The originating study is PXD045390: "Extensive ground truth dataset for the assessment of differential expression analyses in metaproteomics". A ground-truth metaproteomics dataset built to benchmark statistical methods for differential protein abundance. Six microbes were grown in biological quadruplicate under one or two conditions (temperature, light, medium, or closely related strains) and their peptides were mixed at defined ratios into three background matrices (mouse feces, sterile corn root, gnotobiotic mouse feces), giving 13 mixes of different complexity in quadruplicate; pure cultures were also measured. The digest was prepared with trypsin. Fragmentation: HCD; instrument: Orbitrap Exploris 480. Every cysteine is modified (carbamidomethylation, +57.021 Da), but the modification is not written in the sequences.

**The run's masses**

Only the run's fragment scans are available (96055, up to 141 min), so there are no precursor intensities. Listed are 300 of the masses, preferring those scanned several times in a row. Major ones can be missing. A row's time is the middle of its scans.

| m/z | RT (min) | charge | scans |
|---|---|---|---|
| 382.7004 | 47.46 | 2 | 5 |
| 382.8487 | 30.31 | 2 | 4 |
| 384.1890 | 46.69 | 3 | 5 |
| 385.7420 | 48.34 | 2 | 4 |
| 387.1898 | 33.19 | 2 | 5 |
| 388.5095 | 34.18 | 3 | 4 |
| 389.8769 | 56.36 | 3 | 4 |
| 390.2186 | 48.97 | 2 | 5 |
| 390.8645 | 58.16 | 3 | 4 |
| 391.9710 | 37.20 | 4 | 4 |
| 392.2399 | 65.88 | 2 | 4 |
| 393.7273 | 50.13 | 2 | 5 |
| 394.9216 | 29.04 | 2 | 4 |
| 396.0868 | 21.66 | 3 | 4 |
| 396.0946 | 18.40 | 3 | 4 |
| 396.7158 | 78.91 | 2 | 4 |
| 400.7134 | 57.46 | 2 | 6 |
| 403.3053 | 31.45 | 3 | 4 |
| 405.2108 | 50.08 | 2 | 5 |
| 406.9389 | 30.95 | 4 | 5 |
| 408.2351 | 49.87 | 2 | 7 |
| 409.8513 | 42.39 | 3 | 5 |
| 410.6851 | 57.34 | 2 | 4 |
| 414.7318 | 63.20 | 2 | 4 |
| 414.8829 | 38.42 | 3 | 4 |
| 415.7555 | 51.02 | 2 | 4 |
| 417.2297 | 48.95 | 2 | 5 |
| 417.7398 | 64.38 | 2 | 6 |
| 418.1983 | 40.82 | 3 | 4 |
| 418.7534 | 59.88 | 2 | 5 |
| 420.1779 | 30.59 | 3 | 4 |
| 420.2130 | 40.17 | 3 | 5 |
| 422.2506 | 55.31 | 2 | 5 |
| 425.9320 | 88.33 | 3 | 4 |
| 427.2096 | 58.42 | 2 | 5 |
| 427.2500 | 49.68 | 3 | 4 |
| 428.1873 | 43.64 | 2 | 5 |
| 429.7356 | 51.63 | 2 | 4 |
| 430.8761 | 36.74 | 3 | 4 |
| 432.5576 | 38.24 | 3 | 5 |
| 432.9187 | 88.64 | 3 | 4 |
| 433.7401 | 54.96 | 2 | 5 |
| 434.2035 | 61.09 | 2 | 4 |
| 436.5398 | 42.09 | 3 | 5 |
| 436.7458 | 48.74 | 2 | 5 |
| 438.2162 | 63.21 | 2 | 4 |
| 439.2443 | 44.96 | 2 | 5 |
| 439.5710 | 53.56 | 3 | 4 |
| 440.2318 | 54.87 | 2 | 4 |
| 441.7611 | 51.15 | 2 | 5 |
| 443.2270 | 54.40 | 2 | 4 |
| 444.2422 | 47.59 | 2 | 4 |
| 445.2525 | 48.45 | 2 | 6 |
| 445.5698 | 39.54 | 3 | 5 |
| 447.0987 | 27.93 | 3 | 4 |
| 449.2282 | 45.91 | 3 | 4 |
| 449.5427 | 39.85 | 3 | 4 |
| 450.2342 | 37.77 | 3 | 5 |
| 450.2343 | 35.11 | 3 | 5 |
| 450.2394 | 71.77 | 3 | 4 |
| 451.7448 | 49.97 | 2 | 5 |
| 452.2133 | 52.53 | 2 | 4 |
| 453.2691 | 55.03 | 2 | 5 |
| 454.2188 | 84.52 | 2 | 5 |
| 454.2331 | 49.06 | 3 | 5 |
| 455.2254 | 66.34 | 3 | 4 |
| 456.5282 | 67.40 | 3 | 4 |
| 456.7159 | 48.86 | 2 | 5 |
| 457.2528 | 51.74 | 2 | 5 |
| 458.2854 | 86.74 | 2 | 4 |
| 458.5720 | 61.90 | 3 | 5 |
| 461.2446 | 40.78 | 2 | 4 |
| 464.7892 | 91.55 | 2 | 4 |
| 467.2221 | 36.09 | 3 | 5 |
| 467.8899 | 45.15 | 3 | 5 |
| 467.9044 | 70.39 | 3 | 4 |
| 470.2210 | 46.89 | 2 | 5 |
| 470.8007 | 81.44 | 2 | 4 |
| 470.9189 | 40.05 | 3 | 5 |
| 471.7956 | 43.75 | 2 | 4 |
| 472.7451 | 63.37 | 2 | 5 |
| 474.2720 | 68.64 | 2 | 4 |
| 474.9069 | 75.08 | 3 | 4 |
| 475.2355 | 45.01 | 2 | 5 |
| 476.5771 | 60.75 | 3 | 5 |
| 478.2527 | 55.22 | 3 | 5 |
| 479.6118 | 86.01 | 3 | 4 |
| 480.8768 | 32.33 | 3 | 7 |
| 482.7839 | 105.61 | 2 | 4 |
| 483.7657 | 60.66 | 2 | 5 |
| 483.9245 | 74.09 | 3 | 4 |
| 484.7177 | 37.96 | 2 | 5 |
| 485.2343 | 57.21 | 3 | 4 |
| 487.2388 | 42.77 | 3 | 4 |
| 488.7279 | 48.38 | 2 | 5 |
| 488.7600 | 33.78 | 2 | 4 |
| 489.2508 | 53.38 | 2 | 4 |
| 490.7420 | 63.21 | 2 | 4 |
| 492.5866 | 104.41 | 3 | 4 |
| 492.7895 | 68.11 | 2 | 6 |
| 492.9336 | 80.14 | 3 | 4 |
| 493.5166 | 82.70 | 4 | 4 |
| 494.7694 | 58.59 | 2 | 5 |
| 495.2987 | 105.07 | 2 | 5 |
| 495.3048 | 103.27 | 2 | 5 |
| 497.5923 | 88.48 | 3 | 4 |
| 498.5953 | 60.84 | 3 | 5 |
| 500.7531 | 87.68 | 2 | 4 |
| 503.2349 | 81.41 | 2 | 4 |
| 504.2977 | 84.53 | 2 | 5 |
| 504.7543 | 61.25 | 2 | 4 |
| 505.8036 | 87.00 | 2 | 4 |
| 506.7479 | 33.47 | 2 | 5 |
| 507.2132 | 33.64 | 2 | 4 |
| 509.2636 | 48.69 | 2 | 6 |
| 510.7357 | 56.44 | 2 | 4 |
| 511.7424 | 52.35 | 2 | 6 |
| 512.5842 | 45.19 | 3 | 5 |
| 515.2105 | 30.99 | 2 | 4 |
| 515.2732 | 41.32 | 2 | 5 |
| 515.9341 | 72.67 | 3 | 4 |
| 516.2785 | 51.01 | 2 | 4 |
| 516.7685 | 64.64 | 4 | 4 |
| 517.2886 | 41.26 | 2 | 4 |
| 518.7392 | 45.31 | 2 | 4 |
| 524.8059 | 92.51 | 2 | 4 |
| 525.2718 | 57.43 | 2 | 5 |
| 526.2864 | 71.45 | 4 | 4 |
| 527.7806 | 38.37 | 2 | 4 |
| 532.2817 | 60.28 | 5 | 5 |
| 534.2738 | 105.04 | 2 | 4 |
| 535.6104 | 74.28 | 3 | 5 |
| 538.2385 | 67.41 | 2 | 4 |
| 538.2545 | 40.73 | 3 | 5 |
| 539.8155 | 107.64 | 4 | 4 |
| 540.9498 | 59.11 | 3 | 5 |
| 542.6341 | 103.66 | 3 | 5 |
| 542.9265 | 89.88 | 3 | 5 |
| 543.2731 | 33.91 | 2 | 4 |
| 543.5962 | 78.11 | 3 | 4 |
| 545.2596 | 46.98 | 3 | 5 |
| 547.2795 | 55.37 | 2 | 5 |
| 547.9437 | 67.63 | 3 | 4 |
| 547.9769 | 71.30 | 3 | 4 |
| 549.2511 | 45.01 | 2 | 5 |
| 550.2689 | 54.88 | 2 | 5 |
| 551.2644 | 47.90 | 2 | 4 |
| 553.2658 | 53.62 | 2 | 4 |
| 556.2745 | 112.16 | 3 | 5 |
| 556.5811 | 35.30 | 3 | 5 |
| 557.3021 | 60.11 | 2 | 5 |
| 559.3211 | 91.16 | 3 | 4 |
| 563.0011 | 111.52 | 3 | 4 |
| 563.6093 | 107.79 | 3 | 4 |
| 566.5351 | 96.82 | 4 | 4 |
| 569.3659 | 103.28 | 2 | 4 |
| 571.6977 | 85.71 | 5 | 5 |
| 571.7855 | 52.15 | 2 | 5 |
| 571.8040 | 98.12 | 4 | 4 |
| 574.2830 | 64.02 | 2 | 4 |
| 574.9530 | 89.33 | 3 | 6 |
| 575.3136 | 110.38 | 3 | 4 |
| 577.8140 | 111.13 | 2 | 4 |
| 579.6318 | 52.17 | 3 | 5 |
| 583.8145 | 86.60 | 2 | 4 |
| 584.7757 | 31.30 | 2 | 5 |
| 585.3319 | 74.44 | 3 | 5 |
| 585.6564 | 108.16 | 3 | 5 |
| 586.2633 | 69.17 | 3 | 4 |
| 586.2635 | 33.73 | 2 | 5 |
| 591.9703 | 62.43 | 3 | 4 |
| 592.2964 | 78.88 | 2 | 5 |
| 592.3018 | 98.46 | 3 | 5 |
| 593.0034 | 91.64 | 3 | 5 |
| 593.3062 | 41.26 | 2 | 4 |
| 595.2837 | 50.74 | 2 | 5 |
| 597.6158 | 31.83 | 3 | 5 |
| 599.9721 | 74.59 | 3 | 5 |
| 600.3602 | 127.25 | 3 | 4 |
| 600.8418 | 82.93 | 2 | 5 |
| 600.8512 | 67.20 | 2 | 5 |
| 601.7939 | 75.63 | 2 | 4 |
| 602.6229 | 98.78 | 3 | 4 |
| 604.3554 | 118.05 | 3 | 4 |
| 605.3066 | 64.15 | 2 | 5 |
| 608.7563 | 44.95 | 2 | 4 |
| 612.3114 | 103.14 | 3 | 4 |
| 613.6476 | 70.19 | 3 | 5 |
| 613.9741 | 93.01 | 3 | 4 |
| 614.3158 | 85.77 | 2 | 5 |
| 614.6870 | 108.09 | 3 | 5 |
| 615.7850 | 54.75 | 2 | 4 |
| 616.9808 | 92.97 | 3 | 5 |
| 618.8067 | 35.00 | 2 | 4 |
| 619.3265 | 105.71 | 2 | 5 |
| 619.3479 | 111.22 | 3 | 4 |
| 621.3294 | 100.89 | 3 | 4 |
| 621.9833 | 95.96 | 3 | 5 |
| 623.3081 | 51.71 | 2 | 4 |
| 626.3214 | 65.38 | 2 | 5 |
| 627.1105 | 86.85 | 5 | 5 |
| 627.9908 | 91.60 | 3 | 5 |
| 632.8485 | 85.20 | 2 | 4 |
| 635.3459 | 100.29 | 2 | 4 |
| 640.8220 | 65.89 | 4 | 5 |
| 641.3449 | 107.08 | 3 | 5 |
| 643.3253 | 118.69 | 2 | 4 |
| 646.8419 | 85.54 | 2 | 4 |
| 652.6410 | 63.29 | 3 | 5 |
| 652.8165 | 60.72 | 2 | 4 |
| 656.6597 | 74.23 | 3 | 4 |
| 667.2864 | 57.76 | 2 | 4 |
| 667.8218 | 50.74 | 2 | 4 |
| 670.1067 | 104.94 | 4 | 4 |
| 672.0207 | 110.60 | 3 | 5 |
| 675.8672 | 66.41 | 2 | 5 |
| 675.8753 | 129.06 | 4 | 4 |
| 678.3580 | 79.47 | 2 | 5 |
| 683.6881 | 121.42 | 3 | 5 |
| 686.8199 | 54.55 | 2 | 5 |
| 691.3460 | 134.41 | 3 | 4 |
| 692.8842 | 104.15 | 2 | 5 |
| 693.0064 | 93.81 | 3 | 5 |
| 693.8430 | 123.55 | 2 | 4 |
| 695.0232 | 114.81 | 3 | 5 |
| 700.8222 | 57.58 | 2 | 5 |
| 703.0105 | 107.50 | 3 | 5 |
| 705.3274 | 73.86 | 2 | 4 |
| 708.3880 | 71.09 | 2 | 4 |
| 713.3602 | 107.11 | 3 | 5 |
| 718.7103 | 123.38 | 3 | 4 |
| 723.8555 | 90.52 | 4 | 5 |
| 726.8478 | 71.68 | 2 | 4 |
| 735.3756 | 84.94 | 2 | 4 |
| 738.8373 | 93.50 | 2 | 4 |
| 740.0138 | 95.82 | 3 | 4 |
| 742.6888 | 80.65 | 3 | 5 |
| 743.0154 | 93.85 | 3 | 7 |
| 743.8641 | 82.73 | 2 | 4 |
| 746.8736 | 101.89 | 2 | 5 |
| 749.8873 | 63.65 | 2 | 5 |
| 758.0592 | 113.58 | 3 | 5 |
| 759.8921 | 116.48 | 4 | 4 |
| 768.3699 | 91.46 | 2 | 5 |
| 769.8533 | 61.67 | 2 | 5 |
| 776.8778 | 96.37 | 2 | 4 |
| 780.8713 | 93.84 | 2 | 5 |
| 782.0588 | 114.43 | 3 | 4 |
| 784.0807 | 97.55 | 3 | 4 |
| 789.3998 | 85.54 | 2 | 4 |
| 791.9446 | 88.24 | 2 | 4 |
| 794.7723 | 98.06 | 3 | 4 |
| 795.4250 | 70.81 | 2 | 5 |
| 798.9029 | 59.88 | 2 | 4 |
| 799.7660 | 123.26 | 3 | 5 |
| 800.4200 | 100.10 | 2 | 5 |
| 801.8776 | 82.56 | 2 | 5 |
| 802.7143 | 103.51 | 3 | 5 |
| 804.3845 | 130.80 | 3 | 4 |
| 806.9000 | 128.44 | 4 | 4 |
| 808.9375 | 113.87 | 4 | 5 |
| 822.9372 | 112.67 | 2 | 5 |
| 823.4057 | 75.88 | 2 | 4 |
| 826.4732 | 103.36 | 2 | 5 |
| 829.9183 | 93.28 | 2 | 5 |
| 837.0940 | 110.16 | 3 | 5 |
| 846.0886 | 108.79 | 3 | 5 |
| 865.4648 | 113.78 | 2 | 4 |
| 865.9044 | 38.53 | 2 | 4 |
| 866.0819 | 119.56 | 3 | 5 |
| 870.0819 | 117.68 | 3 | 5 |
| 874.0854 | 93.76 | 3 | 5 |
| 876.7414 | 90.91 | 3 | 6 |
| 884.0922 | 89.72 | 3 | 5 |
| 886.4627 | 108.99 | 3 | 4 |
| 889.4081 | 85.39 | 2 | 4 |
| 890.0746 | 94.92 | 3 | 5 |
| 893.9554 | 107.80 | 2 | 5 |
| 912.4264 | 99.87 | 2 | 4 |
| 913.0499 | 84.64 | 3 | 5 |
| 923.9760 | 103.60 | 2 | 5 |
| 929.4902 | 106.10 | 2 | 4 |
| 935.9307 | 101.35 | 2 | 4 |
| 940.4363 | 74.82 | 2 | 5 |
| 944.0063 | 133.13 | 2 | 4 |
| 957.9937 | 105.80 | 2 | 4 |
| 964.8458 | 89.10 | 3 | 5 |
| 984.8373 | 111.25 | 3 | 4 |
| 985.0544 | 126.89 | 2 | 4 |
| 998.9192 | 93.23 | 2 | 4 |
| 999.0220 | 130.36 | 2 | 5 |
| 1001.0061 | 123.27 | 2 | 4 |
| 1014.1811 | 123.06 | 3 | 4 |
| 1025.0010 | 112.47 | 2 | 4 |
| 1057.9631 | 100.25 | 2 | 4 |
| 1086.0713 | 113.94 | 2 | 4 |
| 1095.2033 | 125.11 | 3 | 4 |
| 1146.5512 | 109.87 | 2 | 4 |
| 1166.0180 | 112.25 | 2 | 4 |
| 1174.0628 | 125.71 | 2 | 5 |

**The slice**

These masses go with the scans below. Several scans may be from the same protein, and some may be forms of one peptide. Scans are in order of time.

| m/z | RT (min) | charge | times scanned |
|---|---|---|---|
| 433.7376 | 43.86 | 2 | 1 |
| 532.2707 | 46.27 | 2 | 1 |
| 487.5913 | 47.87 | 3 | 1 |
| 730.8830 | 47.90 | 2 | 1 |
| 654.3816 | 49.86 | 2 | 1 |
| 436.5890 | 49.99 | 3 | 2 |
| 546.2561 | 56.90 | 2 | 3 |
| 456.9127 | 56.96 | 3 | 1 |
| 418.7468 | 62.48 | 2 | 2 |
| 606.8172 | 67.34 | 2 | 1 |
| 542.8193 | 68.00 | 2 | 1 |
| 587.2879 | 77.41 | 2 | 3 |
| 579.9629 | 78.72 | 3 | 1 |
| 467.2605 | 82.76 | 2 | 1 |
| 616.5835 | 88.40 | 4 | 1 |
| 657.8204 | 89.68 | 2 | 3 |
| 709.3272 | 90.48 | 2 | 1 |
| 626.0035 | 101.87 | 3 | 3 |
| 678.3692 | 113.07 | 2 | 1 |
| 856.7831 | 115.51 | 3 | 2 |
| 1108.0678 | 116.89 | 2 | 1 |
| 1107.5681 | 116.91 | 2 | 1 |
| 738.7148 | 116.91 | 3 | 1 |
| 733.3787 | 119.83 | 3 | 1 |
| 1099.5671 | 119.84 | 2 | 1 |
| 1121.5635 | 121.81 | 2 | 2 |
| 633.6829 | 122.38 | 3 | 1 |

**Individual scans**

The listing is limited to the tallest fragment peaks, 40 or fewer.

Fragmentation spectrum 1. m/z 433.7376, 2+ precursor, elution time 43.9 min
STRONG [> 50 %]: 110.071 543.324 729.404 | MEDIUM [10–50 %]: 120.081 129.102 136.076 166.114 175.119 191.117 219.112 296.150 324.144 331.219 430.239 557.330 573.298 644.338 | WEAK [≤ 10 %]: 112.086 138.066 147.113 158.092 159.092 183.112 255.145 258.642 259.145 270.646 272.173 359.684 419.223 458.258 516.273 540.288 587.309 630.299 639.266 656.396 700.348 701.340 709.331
Top hit: HWLASPR
Chance of being right: 99%
Peak labels:
mz,ion
110.071,immonium H
729.404,y6
543.324,y5
296.150,a2
175.119,y1
324.144,b2
430.239,y4
112.086,immonium R-17
159.092,immonium W
419.223,b3-18
255.145,y2-17
272.173,y2
158.092,y1-17
Looks chimeric with: KTDIVVAGPGAGSK, 3+, precursor 433.91. Ions: y1 147.113, b4 458.258, y6 516.273, b5 557.330, y7 573.298, y8 644.338, b6 656.396

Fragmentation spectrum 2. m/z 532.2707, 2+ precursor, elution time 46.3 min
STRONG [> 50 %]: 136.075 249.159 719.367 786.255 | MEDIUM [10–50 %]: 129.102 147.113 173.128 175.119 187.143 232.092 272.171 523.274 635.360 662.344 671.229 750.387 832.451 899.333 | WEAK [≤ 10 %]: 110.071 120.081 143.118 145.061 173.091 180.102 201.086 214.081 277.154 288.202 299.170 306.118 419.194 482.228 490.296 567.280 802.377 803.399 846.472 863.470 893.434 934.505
Top hit: SGSLGGDTITR
Chance of being right: 99%
Peak labels:
mz,ion
719.367,y7
232.092,b3
662.344,y6
832.451,y8
175.119,y1
214.081,b3-18
490.296,y4
145.061,b2

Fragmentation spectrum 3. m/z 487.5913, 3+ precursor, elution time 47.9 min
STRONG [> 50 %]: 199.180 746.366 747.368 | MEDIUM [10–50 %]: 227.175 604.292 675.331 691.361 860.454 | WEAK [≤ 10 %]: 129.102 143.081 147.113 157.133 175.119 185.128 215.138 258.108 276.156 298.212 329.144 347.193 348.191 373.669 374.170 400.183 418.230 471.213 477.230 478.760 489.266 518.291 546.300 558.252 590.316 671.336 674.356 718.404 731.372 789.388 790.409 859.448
Top hit: NGKEEIVTLENSK
Chance of being right: 90%
Peak labels:
mz,ion
691.361,y6
671.336,b6
129.102,y1-18
477.230,y4
558.252,b5
590.316,y5
348.191,y3
147.113,y1
Looks chimeric with: LLAADAAAEK, 2+, precursor 486.77. Ions: b2 227.175, y2 276.156, b3 298.212, y3 347.193, y4 418.230, y5 489.266, y6 604.292, y7 675.331, y8 746.366, y9 859.448

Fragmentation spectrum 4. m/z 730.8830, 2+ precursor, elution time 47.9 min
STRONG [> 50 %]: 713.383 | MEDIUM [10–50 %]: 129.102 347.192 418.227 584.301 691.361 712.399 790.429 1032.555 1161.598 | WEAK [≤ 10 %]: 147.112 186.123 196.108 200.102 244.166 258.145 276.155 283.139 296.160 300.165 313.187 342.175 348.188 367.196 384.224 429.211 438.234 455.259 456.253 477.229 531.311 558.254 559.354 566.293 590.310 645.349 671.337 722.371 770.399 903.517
Same neutral mass as scan 3, in a different charge state and at about the same time. Shared peaks include that scan's b5, b6, y1, y3, y4, y5 and y6.
Top hit: NGKEEIVTLENSK
Chance of being right: 99%
Peak labels:
mz,ion
129.102,y1-18
1161.598,y10
691.361,y6
790.429,y7
1032.555,y9
903.517,y8
283.139,b3-17
722.371,precursor-17^2
429.211,b4
671.337,b6
477.229,y4
147.112,y1
348.188,y3
590.310,y5
558.254,b5
645.349,y11^2
300.165,b3
770.399,b7

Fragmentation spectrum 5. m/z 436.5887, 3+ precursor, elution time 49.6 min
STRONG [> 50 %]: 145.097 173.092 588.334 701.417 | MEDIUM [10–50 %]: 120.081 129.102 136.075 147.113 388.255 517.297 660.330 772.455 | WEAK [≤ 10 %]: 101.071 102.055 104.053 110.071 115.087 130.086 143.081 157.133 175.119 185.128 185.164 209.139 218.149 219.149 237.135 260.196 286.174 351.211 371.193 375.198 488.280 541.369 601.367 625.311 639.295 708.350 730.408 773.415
Top hit: HVLCEKPLALK
Chance of being right: 45%
Other candidates: HVLCEKPIALK - 45%
Peak labels under the best match:
mz,ion
129.102,y1-18
147.113,y1
130.086,y1-17
110.071,immonium H
541.369,y5
237.135,b2
102.055,immonium E
209.139,a2
639.295,b5
260.196,y2

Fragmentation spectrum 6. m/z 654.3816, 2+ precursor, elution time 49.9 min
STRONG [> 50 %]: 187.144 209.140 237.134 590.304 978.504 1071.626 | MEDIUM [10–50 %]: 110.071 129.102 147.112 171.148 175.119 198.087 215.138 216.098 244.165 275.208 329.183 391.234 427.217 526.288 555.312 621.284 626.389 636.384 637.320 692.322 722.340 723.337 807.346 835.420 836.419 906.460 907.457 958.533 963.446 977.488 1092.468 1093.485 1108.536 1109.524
Top hit: HVLCEKPLALK
Chance of being right: 45%
Other candidates: HVLCEKPIALK - 45%
Peak labels under the best match:
mz,ion
1071.626,y9
237.134,b2
209.140,a2
110.071,immonium H
129.102,y1-18
147.112,y1
958.533,y8
621.284,b5-18

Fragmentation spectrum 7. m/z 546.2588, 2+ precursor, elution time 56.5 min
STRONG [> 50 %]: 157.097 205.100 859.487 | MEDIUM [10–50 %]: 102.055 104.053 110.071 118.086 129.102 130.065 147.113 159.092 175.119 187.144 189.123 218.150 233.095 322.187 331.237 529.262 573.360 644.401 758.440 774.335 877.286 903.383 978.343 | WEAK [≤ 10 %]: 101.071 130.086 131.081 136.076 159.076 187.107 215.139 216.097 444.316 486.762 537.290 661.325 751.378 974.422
Top hit: ASEKDGWEAV
Chance of being right: 90%
Peak labels:
mz,ion
189.123,y2
118.086,y1
903.383,b8
102.055,immonium E
774.335,b7
159.092,immonium W
159.076,b2
131.081,a2
974.422,b9
Looks chimeric with: TMTNAELIAK, 2+, precursor 546.29. Ions: y1 147.113, y2 218.150, b2 233.095, y4 444.316, y5 573.360, y6 644.401, y7 758.440, y8 859.487

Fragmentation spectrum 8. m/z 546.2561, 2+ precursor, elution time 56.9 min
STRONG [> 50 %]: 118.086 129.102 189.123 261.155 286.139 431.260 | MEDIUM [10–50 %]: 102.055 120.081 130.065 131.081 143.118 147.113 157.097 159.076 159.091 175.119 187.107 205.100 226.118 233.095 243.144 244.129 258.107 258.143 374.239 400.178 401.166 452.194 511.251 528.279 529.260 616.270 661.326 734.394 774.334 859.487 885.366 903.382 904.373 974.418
The same precursor as scan 7 and at about the same time. The peaks in common include that scan's b2, b7, b8, b9, y1 and y2.
Top hit: ASEKDGWEAV
Chance of being right: 90%
Peak labels:
mz,ion
189.123,y2
118.086,y1
903.382,b8
774.334,b7
102.055,immonium E
159.091,immonium W
159.076,b2
974.418,b9
131.081,a2
452.194,b8^2
885.366,b8-18

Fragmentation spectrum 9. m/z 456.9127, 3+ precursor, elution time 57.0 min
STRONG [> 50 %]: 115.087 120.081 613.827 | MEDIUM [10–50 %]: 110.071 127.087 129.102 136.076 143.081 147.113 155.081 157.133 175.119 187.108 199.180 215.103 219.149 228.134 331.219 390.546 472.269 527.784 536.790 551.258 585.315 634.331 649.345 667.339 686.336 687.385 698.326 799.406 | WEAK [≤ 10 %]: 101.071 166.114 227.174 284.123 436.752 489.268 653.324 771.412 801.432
Top hit: AAGPEAAELIDRR
Chance of being right: 99%
Peak labels:
mz,ion
613.827,y11^2
115.087,a2
143.081,b2
536.790,y9^2
472.269,y8^2
331.219,y2
127.087,internal GP-28
585.315,y10^2
175.119,y1
649.345,y12^2
155.081,internal GP
199.180,internal LI-28
390.546,y10^3
527.784,y9-18^2
436.752,y7^2
284.123,internal GPE
166.114,y2^2
227.174,internal LI

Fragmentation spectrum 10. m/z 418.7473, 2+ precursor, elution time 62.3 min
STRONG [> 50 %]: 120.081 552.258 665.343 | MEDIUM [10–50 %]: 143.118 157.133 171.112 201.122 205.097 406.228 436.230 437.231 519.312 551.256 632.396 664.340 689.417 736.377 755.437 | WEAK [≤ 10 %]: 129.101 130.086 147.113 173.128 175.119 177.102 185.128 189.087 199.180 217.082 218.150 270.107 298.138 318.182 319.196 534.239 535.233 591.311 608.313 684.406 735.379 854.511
Top hit: FGIISTAK
Chance of being right: 98%
Peak labels:
mz,ion
120.081,immonium F
689.417,y7
519.312,y5
406.228,y4
205.097,b2
201.122,y2-17
632.396,y6
147.113,y1
177.102,a2
129.101,y1-18
319.196,y3
218.150,y2
318.182,b3
130.086,y1-17

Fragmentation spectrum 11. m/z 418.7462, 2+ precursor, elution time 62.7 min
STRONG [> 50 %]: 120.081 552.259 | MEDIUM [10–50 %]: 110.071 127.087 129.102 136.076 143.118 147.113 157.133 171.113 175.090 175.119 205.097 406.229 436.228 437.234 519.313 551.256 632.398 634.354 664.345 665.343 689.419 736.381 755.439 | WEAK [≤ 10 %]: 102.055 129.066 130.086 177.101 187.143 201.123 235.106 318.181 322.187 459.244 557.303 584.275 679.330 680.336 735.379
Same precursor as scan 10 and at about the same time. Recurring here: that scan's b2, b3, y1, y4, y5, y6 and y7.
Top hit: FGIISTAK
Chance of being right: 98%
Peak labels:
mz,ion
120.081,immonium F
689.419,y7
519.313,y5
406.229,y4
129.102,y1-18
147.113,y1
205.097,b2
632.398,y6
201.123,y2-17
177.101,a2
318.181,b3
130.086,y1-17

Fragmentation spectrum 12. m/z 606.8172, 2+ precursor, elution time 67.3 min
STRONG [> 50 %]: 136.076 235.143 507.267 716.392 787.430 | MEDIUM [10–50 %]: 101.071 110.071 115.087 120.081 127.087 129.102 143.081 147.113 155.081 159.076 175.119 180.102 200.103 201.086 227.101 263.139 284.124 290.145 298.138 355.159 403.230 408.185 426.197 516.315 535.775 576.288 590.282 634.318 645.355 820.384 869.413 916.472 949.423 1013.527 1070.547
Against scan 9, the neutral mass is about 156.10 Da lighter. The peaks in common include scan 9's b2 and y1. Moved by the same mass, divided by the ion's charge: that scan's y10^2 to 507.267 (y9^2 here), y11^2 to 535.775 (y10^2 here).
Top hit: AAGPEAAELIDR
Chance of being right: 99%
Peak labels:
mz,ion
716.392,y6
787.430,y7
507.267,y9^2
645.355,y5
916.472,y8
155.081,internal GP
1070.547,y10
175.119,y1
284.124,internal GPE
143.081,b2
127.087,internal GP-28
516.315,y4
115.087,a2
426.197,b5
355.159,internal AGPE
227.101,internal PE
535.775,y10^2
403.230,y3
1013.527,y9
290.145,y2
298.138,internal PEA
200.103,b3
408.185,b5-18
201.086,internal EA

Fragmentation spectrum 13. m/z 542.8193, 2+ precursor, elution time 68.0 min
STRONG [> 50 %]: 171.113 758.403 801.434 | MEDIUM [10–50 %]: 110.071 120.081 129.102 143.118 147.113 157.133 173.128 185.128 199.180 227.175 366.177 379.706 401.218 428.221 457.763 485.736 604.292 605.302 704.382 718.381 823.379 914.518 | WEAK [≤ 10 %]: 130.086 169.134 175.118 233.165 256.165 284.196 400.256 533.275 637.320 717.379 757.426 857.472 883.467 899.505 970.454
Top hit: AVLPVEETVK
Chance of being right: 70%
Peak labels:
mz,ion
801.434,y7
171.113,b2
401.218,y7^2
143.118,a2
914.518,y8
147.113,y1
129.102,y1-18
457.763,y8^2
704.382,y6
284.196,b3
130.086,y1-17

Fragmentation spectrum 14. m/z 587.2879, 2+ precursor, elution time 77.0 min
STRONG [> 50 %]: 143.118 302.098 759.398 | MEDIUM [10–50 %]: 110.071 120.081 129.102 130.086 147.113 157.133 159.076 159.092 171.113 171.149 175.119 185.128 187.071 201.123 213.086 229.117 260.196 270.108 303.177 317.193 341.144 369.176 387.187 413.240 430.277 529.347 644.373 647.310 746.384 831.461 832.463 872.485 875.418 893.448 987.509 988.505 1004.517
Top hit: ADDIDDVIAAR
Chance of being right: 99%
Peak labels:
mz,ion
759.398,y7
302.098,b3
987.509,y9
644.373,y6
187.071,b2
430.277,y4
872.485,y8
529.347,y5
317.193,y3
175.119,y1
159.076,a2
Looks chimeric with: IAIDLSAADQR, 2+, precursor 586.81. Ions: b2 185.128, y2 303.177, b4 413.240, y6 647.310, y8 875.418, y9 988.505

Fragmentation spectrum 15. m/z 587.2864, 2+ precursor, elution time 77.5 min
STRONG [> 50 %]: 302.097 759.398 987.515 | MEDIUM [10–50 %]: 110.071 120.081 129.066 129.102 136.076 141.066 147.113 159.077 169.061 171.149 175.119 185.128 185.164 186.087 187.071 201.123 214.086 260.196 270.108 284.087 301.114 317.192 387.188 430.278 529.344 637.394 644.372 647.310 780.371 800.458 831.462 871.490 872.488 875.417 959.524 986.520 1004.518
The same precursor as scan 14 and at about the same time. Recurring here: that scan's y1, y3, y4, y5, y6, y7, y8 and y9.
Top hit: ADDIDDVIAAR
Chance of being right: 90%
Peak labels:
mz,ion
759.398,y7
987.515,y9
302.097,b3
169.061,b2-18
644.372,y6
872.488,y8
187.071,b2
159.077,a2
430.278,y4
175.119,y1
529.344,y5
185.128,internal IA
284.087,b3-18
317.192,y3

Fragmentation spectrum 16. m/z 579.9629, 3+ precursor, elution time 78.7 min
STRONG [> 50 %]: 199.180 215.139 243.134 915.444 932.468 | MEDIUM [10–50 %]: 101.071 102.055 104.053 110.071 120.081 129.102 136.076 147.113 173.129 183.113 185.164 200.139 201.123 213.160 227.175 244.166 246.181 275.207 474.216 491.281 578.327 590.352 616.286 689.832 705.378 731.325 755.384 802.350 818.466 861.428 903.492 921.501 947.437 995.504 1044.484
Top hit: QVMVFHGTEGYIEVK as its M+1 isotope
Chance of being right: 60%
Peak labels:
mz,ion
120.081,immonium F
136.076,immonium Y
129.102,y1-18
147.113,y1
110.071,immonium H
104.053,immonium M
102.055,immonium E
995.504,y9
246.181,y2
200.139,a2
616.286,b11-18^2
101.071,a1
755.384,y13^2

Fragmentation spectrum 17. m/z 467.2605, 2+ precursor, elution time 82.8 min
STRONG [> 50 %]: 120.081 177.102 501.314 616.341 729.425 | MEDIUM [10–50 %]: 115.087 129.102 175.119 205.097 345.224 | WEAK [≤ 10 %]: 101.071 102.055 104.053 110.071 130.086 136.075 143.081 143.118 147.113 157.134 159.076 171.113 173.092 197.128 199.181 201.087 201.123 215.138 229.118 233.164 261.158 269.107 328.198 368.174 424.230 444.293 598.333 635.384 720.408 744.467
Top hit: GFIDGVGIR
Chance of being right: 99%
Peak labels:
mz,ion
616.341,y6
177.102,a2
120.081,immonium F
729.425,y7
501.314,y5
205.097,b2
175.119,y1
345.224,y3
229.118,internal ID
201.123,internal ID-28
233.164,internal FI-28
444.293,y4
143.118,internal GI-28
598.333,y6-18
328.198,y3-17
261.158,internal FI
171.113,internal GI

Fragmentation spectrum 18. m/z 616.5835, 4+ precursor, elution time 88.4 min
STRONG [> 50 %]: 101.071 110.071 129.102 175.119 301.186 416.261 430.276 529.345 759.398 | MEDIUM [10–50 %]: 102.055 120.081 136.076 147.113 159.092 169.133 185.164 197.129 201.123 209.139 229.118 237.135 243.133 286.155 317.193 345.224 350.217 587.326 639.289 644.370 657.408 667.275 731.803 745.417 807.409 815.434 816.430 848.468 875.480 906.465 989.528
Top hit: HVLCEKPLALKADDIDDVIAAR as its M+1 isotope
Chance of being right: 60%
Other candidates: HVLCEKPIALKADDIDDVIAAR as its M+1 isotope - 30%
Peak labels under the best match:
mz,ion
430.276,y4
529.345,y5
110.071,immonium H
759.398,y7
175.119,y1
102.055,immonium E
237.135,b2
317.193,y3
644.370,y6
209.139,a2
848.468,y16^2
350.217,b3
639.289,b5

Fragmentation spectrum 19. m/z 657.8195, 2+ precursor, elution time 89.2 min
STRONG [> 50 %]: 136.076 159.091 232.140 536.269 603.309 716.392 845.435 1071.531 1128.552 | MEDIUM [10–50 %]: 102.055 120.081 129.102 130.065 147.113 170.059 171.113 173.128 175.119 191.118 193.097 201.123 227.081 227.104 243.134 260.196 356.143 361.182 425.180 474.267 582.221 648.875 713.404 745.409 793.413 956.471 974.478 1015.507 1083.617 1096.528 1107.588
Top hit: WGPEEIELADR
Chance of being right: 99%
Peak labels:
mz,ion
159.091,immonium W
536.269,y9^2
1128.552,y10
716.392,y6
845.435,y7
603.309,y5
1071.531,y9
175.119,y1
974.478,y8
474.267,y4
227.104,internal PE
361.182,y3
243.134,internal EI
102.055,immonium E
356.143,internal PEE
956.471,y8-18

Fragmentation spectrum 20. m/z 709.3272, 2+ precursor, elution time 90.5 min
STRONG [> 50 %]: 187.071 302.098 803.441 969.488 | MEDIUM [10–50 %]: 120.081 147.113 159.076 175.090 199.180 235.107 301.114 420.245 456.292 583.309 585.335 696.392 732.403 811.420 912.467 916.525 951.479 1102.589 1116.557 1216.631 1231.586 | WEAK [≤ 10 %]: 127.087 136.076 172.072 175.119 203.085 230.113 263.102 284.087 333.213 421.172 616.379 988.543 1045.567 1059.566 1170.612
Top hit: DADFGTDIYSSVK
Chance of being right: 99%
Peak labels:
mz,ion
969.488,y9
302.098,b3
187.071,b2
159.076,a2
120.081,immonium F
1116.557,y10
912.467,y8
235.107,internal DF-28
811.420,y7
583.309,y5
1231.586,y11
951.479,y9-18
420.245,y4
696.392,y6
147.113,y1
421.172,internal DFGT
333.213,y3
284.087,b3-18
263.102,internal DF
136.076,immonium Y

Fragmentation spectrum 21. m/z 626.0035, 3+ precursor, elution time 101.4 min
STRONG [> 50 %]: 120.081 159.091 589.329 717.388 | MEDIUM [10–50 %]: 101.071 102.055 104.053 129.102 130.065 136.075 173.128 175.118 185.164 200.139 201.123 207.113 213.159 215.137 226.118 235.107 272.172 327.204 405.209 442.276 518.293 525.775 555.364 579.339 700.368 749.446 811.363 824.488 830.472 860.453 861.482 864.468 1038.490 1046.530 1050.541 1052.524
Top hit: FSTGKEPLWIQAITER
Chance of being right: 99%
Peak labels:
mz,ion
717.388,y6
159.091,immonium W
120.081,immonium F
589.329,y5
860.453,b8
1046.530,b9
830.472,y7
518.293,y4
175.118,y1
405.209,y3
207.113,a2
700.368,y6-17
215.137,internal IT
102.055,immonium E
235.107,b2
101.071,immonium Q

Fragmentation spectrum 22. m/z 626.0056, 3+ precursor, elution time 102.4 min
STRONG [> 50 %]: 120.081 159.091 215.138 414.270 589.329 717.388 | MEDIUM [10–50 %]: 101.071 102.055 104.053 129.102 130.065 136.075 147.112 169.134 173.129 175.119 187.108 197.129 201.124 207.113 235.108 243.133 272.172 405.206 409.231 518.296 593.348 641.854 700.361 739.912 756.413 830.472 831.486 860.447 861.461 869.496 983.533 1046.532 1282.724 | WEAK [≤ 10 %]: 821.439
The same precursor as scan 21. Shared peaks include scan 21's b8, b9, y1, y3, y4, y5, y6 and y7.
Top hit: FSTGKEPLWIQAITER
Chance of being right: 99%
Peak labels:
mz,ion
717.388,y6
159.091,immonium W
120.081,immonium F
215.138,internal IT
589.329,y5
860.447,b8
1046.532,b9
830.472,y7
518.296,y4
175.119,y1
700.361,y6-17
405.206,y3
207.113,a2
102.055,immonium E
101.071,immonium Q
197.129,internal IT-18
235.108,b2
821.439,y14^2

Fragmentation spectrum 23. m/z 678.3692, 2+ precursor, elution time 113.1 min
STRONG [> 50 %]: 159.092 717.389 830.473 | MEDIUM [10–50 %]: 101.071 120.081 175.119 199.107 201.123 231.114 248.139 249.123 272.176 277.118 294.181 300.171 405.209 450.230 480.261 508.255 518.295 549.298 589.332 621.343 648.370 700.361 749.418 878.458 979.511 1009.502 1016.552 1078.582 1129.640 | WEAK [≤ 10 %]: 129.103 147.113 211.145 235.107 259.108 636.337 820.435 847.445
Compared with scan 21, the neutral mass is about 520.26 Da lighter. Shared peaks include that scan's y1, y3, y4, y5, y6 and y7.
Top hit: EPLWIQAITER
Chance of being right: 99%
Peak labels:
mz,ion
717.389,y6
830.473,y7
159.092,immonium W
1016.552,y8
508.255,b4-18
589.332,y5
300.171,internal LW
405.209,y3
272.176,internal LW-28
175.119,y1
1129.640,y9
518.295,y4
101.071,immonium Q
621.343,b5-18
700.361,y6-17
199.107,a2
211.145,internal PL
820.435,b7-18
Looks chimeric with: EFVTELNEVFK, 2+, precursor 677.84. Ions: y1 147.113, b2 277.118, y2 294.181, y5 636.337, y6 749.418, y7 878.458, y8 979.511, y9 1078.582

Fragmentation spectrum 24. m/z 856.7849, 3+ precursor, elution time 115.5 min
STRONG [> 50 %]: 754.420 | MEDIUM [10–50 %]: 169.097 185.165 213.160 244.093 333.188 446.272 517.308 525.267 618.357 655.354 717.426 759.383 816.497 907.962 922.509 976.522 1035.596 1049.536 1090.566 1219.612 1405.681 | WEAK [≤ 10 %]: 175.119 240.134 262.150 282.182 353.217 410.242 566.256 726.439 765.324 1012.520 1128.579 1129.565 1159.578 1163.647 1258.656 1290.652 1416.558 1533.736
Top hit: IGRDNVVPAIQDAENCVVTAIASR
Chance of being right: 90%
Peak labels:
mz,ion
754.420,b7
717.426,y7
618.357,y6
333.188,y3
1090.566,y10
816.497,y8
922.509,b9
1035.596,b10
976.522,y9
169.097,internal PA
1219.612,y11
907.962,y17^2
525.267,internal PAIQD
1405.681,y13
655.354,b6
517.308,y5
244.093,internal QD
446.272,y4
1533.736,y14
1290.652,y12
410.242,internal NVVP
282.182,internal PAI
262.150,y2
175.119,y1
1163.647,b11

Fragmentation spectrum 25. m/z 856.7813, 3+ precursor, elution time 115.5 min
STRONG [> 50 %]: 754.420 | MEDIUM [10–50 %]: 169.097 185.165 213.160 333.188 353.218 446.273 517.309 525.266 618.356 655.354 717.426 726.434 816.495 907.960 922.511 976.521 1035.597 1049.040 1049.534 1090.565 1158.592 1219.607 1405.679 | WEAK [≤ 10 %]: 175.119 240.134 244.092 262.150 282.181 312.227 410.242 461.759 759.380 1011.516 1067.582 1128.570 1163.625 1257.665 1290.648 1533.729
The same precursor as scan 24 and at about the same time. The peaks in common include scan 24's y8, y9, y10, y11, y12, y13, y14 and y17^2.
Top hit: IGRDNVVPAIQDAENCVVTAIASR
Chance of being right: 99%
Peak labels:
mz,ion
754.420,b7
717.426,y7
618.356,y6
1090.565,y10
1035.597,b10
922.511,b9
816.495,y8
333.188,y3
976.521,y9
1219.607,y11
907.960,y17^2
1405.679,y13
655.354,b6
525.266,internal PAIQD
169.097,internal PA
517.309,y5
446.273,y4
1533.729,y14
1290.648,y12
244.092,internal QD
282.181,internal PAI
410.242,internal NVVP
461.759,b9^2
262.150,y2
175.119,y1

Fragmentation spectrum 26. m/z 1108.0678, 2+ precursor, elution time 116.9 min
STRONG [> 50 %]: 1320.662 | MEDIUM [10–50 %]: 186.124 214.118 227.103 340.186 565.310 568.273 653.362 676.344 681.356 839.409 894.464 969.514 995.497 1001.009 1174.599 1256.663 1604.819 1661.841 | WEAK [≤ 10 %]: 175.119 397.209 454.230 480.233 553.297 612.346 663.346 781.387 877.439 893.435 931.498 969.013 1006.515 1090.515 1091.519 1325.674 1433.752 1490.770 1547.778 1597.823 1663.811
Top hit: NVPELGGGGLPDIGVYPVM[Oxidation]GTR as its M+1 isotope
Chance of being right: 99%
Peak labels:
mz,ion
1320.662,y12
1001.009,y20^2
676.344,y6
995.497,y9
839.409,y7
340.186,internal PEL
894.464,b10
1256.663,y12-64
227.103,internal PE
186.124,a2
1661.841,y17
969.514,y20-64^2 iso1
214.118,b2
1604.819,y16
969.013,y20-64^2
553.297,b5
931.498,y9-64
612.346,y6-64
1597.823,y17-64
397.209,internal PELG
454.230,internal PELGG
781.387,b9
1490.770,y14
175.119,y1
1433.752,y13
1547.778,y15
877.439,b10-17

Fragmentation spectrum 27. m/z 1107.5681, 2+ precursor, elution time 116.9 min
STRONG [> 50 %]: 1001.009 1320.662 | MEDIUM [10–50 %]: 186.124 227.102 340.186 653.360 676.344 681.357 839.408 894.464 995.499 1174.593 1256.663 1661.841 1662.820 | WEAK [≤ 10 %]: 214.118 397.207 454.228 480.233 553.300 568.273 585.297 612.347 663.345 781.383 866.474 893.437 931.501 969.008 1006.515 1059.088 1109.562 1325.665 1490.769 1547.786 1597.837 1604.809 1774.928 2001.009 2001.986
Top hit: NVPELGGGGLPDIGVYPVM[Oxidation]GTR
Chance of being right: 99%
Peak labels:
mz,ion
1320.662,y12
1001.009,y20^2
676.344,y6
995.499,y9
894.464,b10
1256.663,y12-64
1661.841,y17
839.408,y7
227.102,internal PE
340.186,internal PEL
186.124,a2
969.008,y20-64^2
214.118,b2
1604.809,y16
1547.786,y15
1597.837,y17-64
1490.769,y14
781.383,b9
612.347,y6-64
553.300,b5
866.474,a10
397.207,internal PELG
2001.009,y20
931.501,y9-64
454.228,internal PELGG
1774.928,y18

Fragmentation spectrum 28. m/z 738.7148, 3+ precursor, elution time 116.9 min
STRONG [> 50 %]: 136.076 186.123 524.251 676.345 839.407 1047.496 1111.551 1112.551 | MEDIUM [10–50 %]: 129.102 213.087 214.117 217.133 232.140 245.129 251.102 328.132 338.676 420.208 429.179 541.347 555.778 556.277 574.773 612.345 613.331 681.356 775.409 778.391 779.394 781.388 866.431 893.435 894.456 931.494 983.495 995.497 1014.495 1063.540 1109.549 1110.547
The same neutral mass as scan 27, in a different charge state and at about the same time. Recurring here: that scan's b2, b9, y6, y7 and y9.
Top hit: NVPELGGGGLPDIGVYPVM[Oxidation]GTR
Chance of being right: 90%
Peak labels:
mz,ion
676.345,y6
839.407,y7
136.076,immonium Y
186.123,a2
995.497,y9
775.409,y7-64
612.345,y6-64
338.676,y6^2
214.117,b2
781.388,b9
420.208,y7^2
931.494,y9-64

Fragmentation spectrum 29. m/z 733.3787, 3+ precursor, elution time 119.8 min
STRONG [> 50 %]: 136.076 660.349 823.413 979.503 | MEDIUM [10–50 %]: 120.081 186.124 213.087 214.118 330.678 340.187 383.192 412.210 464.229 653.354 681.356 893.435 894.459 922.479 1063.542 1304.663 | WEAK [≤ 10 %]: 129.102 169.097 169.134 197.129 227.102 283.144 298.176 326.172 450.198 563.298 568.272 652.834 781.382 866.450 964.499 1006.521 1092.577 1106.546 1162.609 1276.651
Compared with scan 27, this peptide measures about 16.01 Da lighter. The peaks in common include that scan's b2, b9 and b10. Moved by the same mass: that scan's y6 to 660.349, y7 to 823.413, y9 to 979.503, y12 to 1304.663.
Top hit: NVPELGGGGLPDIGVYPVMGTR
Chance of being right: 90%
Peak labels:
mz,ion
660.349,y6
136.076,immonium Y
823.413,y7
979.503,y9
186.124,a2
894.459,b10
213.087,internal PD
214.118,b2
330.678,y6^2
1304.663,y12
922.479,y8
412.210,y7^2
464.229,y4
340.187,internal PEL
383.192,internal GLPD
1276.651,b14
227.102,internal PE
1106.546,b12
781.382,b9
563.298,y5
169.134,internal VP-28
326.172,internal VPE
197.129,internal VP
1092.577,y10
652.834,y12^2

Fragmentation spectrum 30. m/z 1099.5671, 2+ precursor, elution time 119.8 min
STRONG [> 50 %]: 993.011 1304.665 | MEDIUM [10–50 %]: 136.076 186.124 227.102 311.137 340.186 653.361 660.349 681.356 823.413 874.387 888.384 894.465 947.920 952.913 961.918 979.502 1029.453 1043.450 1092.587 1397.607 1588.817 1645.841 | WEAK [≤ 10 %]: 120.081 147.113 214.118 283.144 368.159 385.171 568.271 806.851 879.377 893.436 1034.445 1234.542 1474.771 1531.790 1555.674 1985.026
The same neutral mass as scan 29, in a different charge state and at about the same time. Recurring here: scan 29's b2, b10, y6, y7, y9, y10 and y12.
Top hit: NVPELGGGGLPDIGVYPVMGTR
Chance of being right: 90%
Peak labels:
mz,ion
1304.665,y12
993.011,y20^2
660.349,y6
1645.841,y17
979.502,y9
823.413,y7
340.186,internal PEL
227.102,internal PE
186.124,a2
894.465,b10
1092.587,y10
136.076,immonium Y
1588.817,y16
1531.790,y15
214.118,b2
1985.026,y20
1474.771,y14

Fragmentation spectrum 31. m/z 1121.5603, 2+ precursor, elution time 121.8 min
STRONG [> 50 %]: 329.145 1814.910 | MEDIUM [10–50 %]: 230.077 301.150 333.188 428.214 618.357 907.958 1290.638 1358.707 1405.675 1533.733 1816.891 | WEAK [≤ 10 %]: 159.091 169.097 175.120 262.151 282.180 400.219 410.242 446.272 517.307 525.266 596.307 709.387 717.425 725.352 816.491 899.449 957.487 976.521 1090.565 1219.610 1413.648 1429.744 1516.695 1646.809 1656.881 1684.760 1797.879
Compared with scan 25, the neutral mass is about 326.22 Da lighter. Recurring here: that scan's y8, y9, y10, y11, y12, y13, y14 and y17^2. Moved by the same mass: scan 25's b6 to 329.145 (b3 here), b7 to 428.214 (b4 here), b9 to 596.307 (b6 here), b10 to 709.387 (b7 here).
Top hit: DNVVPAIQDAENCVVTAIASR
Chance of being right: 99%
Peak labels:
mz,ion
329.145,b3
1814.910,y17
230.077,b2
907.958,y17^2
1533.733,y14
428.214,b4
333.188,y3
1405.675,y13
618.357,y6
301.150,a3
1290.638,y12
1090.565,y10
1219.610,y11
717.425,y7
525.266,b5
169.097,internal PA
446.272,y4
410.242,internal NVVP
1646.809,y15
517.307,y5
709.387,b7
262.151,y2
282.180,internal PAI
976.521,y9
957.487,y18^2
596.307,b6
1797.879,y17-17
899.449,y17-17^2
1516.695,y14-17
400.219,a4
175.120,y1
816.491,y8

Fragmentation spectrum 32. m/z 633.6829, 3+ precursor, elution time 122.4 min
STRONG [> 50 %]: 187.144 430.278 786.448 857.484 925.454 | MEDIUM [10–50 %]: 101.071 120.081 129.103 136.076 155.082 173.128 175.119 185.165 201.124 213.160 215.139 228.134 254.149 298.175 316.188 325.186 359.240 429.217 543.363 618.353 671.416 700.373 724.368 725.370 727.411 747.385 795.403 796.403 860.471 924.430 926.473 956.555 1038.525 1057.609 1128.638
Top hit: TLTMPGVAATVADQIAALR
Chance of being right: 99%
Peak labels:
mz,ion
857.484,y8
187.144,a2
430.278,y4
786.448,y7
215.139,b2
228.134,internal GVA
543.363,y5
175.119,y1
956.555,y9
671.416,y6
316.188,b3
254.149,internal PGV
359.240,y3
298.175,b3-18
1057.609,y10
155.082,internal PG
325.186,internal PGVA
700.373,b7
173.128,internal TV-28
1128.638,y11
201.124,internal TV
429.217,b4-18
101.071,immonium Q

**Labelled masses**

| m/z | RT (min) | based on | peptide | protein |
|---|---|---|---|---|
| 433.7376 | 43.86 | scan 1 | HWLASPR | 4-hydroxybutyrate dehydrogenase (Q1M4N2) |
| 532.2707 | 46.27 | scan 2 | SGSLGGDTITR | 4-hydroxybutyrate dehydrogenase (Q1M4N2) |
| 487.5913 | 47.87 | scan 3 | NGKEEIVTLENSK | Oxidoreductase (Q1MMN4) |
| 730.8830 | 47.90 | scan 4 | NGKEEIVTLENSK | Oxidoreductase (Q1MMN4) |
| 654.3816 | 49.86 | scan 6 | HVLCEKPLALK (I or L uncertain) | Oxidoreductase (Q1MMN4) |
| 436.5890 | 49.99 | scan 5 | HVLCEKPLALK (I or L uncertain) | Oxidoreductase (Q1MMN4) |
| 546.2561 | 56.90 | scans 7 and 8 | ASEKDGWEAV | Oxidoreductase (Q1MMN4) |
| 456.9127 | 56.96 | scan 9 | AAGPEAAELIDRR | 4-hydroxybutyrate dehydrogenase (Q1M4N2) |
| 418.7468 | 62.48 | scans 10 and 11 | FGIISTAK | Oxidoreductase (Q1MMN4) |
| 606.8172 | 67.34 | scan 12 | AAGPEAAELIDR | 4-hydroxybutyrate dehydrogenase (Q1M4N2) |
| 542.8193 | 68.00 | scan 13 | AVLPVEETVK (uncertain) | 4-hydroxybutyrate dehydrogenase (Q1M4N2), if the peptide is right |
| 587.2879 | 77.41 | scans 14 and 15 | ADDIDDVIAAR | Oxidoreductase (Q1MMN4) |
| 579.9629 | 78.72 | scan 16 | QVMVFHGTEGYIEVK as its M+1 isotope (uncertain) | Oxidoreductase (Q1MMN4), if the peptide is right |
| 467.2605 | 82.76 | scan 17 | GFIDGVGIR | 4-hydroxybutyrate dehydrogenase (Q1M4N2) |
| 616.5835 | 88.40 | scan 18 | HVLCEKPLALKADDIDDVIAAR as its M+1 isotope (I or L uncertain) | Oxidoreductase (Q1MMN4) |
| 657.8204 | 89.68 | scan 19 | WGPEEIELADR | Oxidoreductase (Q1MMN4) |
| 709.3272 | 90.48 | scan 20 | DADFGTDIYSSVK | Oxidoreductase (Q1MMN4) |
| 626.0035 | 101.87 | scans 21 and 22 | FSTGKEPLWIQAITER | Oxidoreductase (Q1MMN4) |
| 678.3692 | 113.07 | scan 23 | EPLWIQAITER | Oxidoreductase (Q1MMN4) |
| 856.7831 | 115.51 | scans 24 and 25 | IGRDNVVPAIQDAENCVVTAIASR | Oxidoreductase (Q1MMN4) |
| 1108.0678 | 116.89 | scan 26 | NVPELGGGGLPDIGVYPVM[Oxidation]GTR as its M+1 isotope | Oxidoreductase (Q1MMN4) |
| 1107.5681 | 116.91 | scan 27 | NVPELGGGGLPDIGVYPVM[Oxidation]GTR | Oxidoreductase (Q1MMN4) |
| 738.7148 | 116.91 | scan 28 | NVPELGGGGLPDIGVYPVM[Oxidation]GTR | Oxidoreductase (Q1MMN4) |
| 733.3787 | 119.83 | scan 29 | NVPELGGGGLPDIGVYPVMGTR | Oxidoreductase (Q1MMN4) |
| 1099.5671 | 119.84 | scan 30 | NVPELGGGGLPDIGVYPVMGTR | Oxidoreductase (Q1MMN4) |
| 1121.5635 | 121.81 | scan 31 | DNVVPAIQDAENCVVTAIASR | Oxidoreductase (Q1MMN4) |
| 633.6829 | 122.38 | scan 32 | TLTMPGVAATVADQIAALR | 4-hydroxybutyrate dehydrogenase (Q1M4N2) |

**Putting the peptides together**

- Scans 1, 2, 9, 12, 17 and 32: 6 peptides of 4-hydroxybutyrate dehydrogenase (pRL120227, Q1M4N2, Rhizobium johnstonii). These scans cover residues 23-33, 169-177, 219-225, 247-265 and 267-279 of its 328 residues. Scan 13 may belong here too.
- Scans 3, 4, 5, 6, 7, 8, 10, 11, 14, 15, 18, 19, 20, 21, 22, 23, 24, 25, 26, 27, 28, 29, 30 and 31: 13 peptides of Oxidoreductase (RL0278, Q1MMN4, Rhizobium johnstonii). These scans cover residues 4-35, 90-111, 164-214, 256-266, 295-307 and 319-328 of its 328 residues. Scan 16 may belong here too.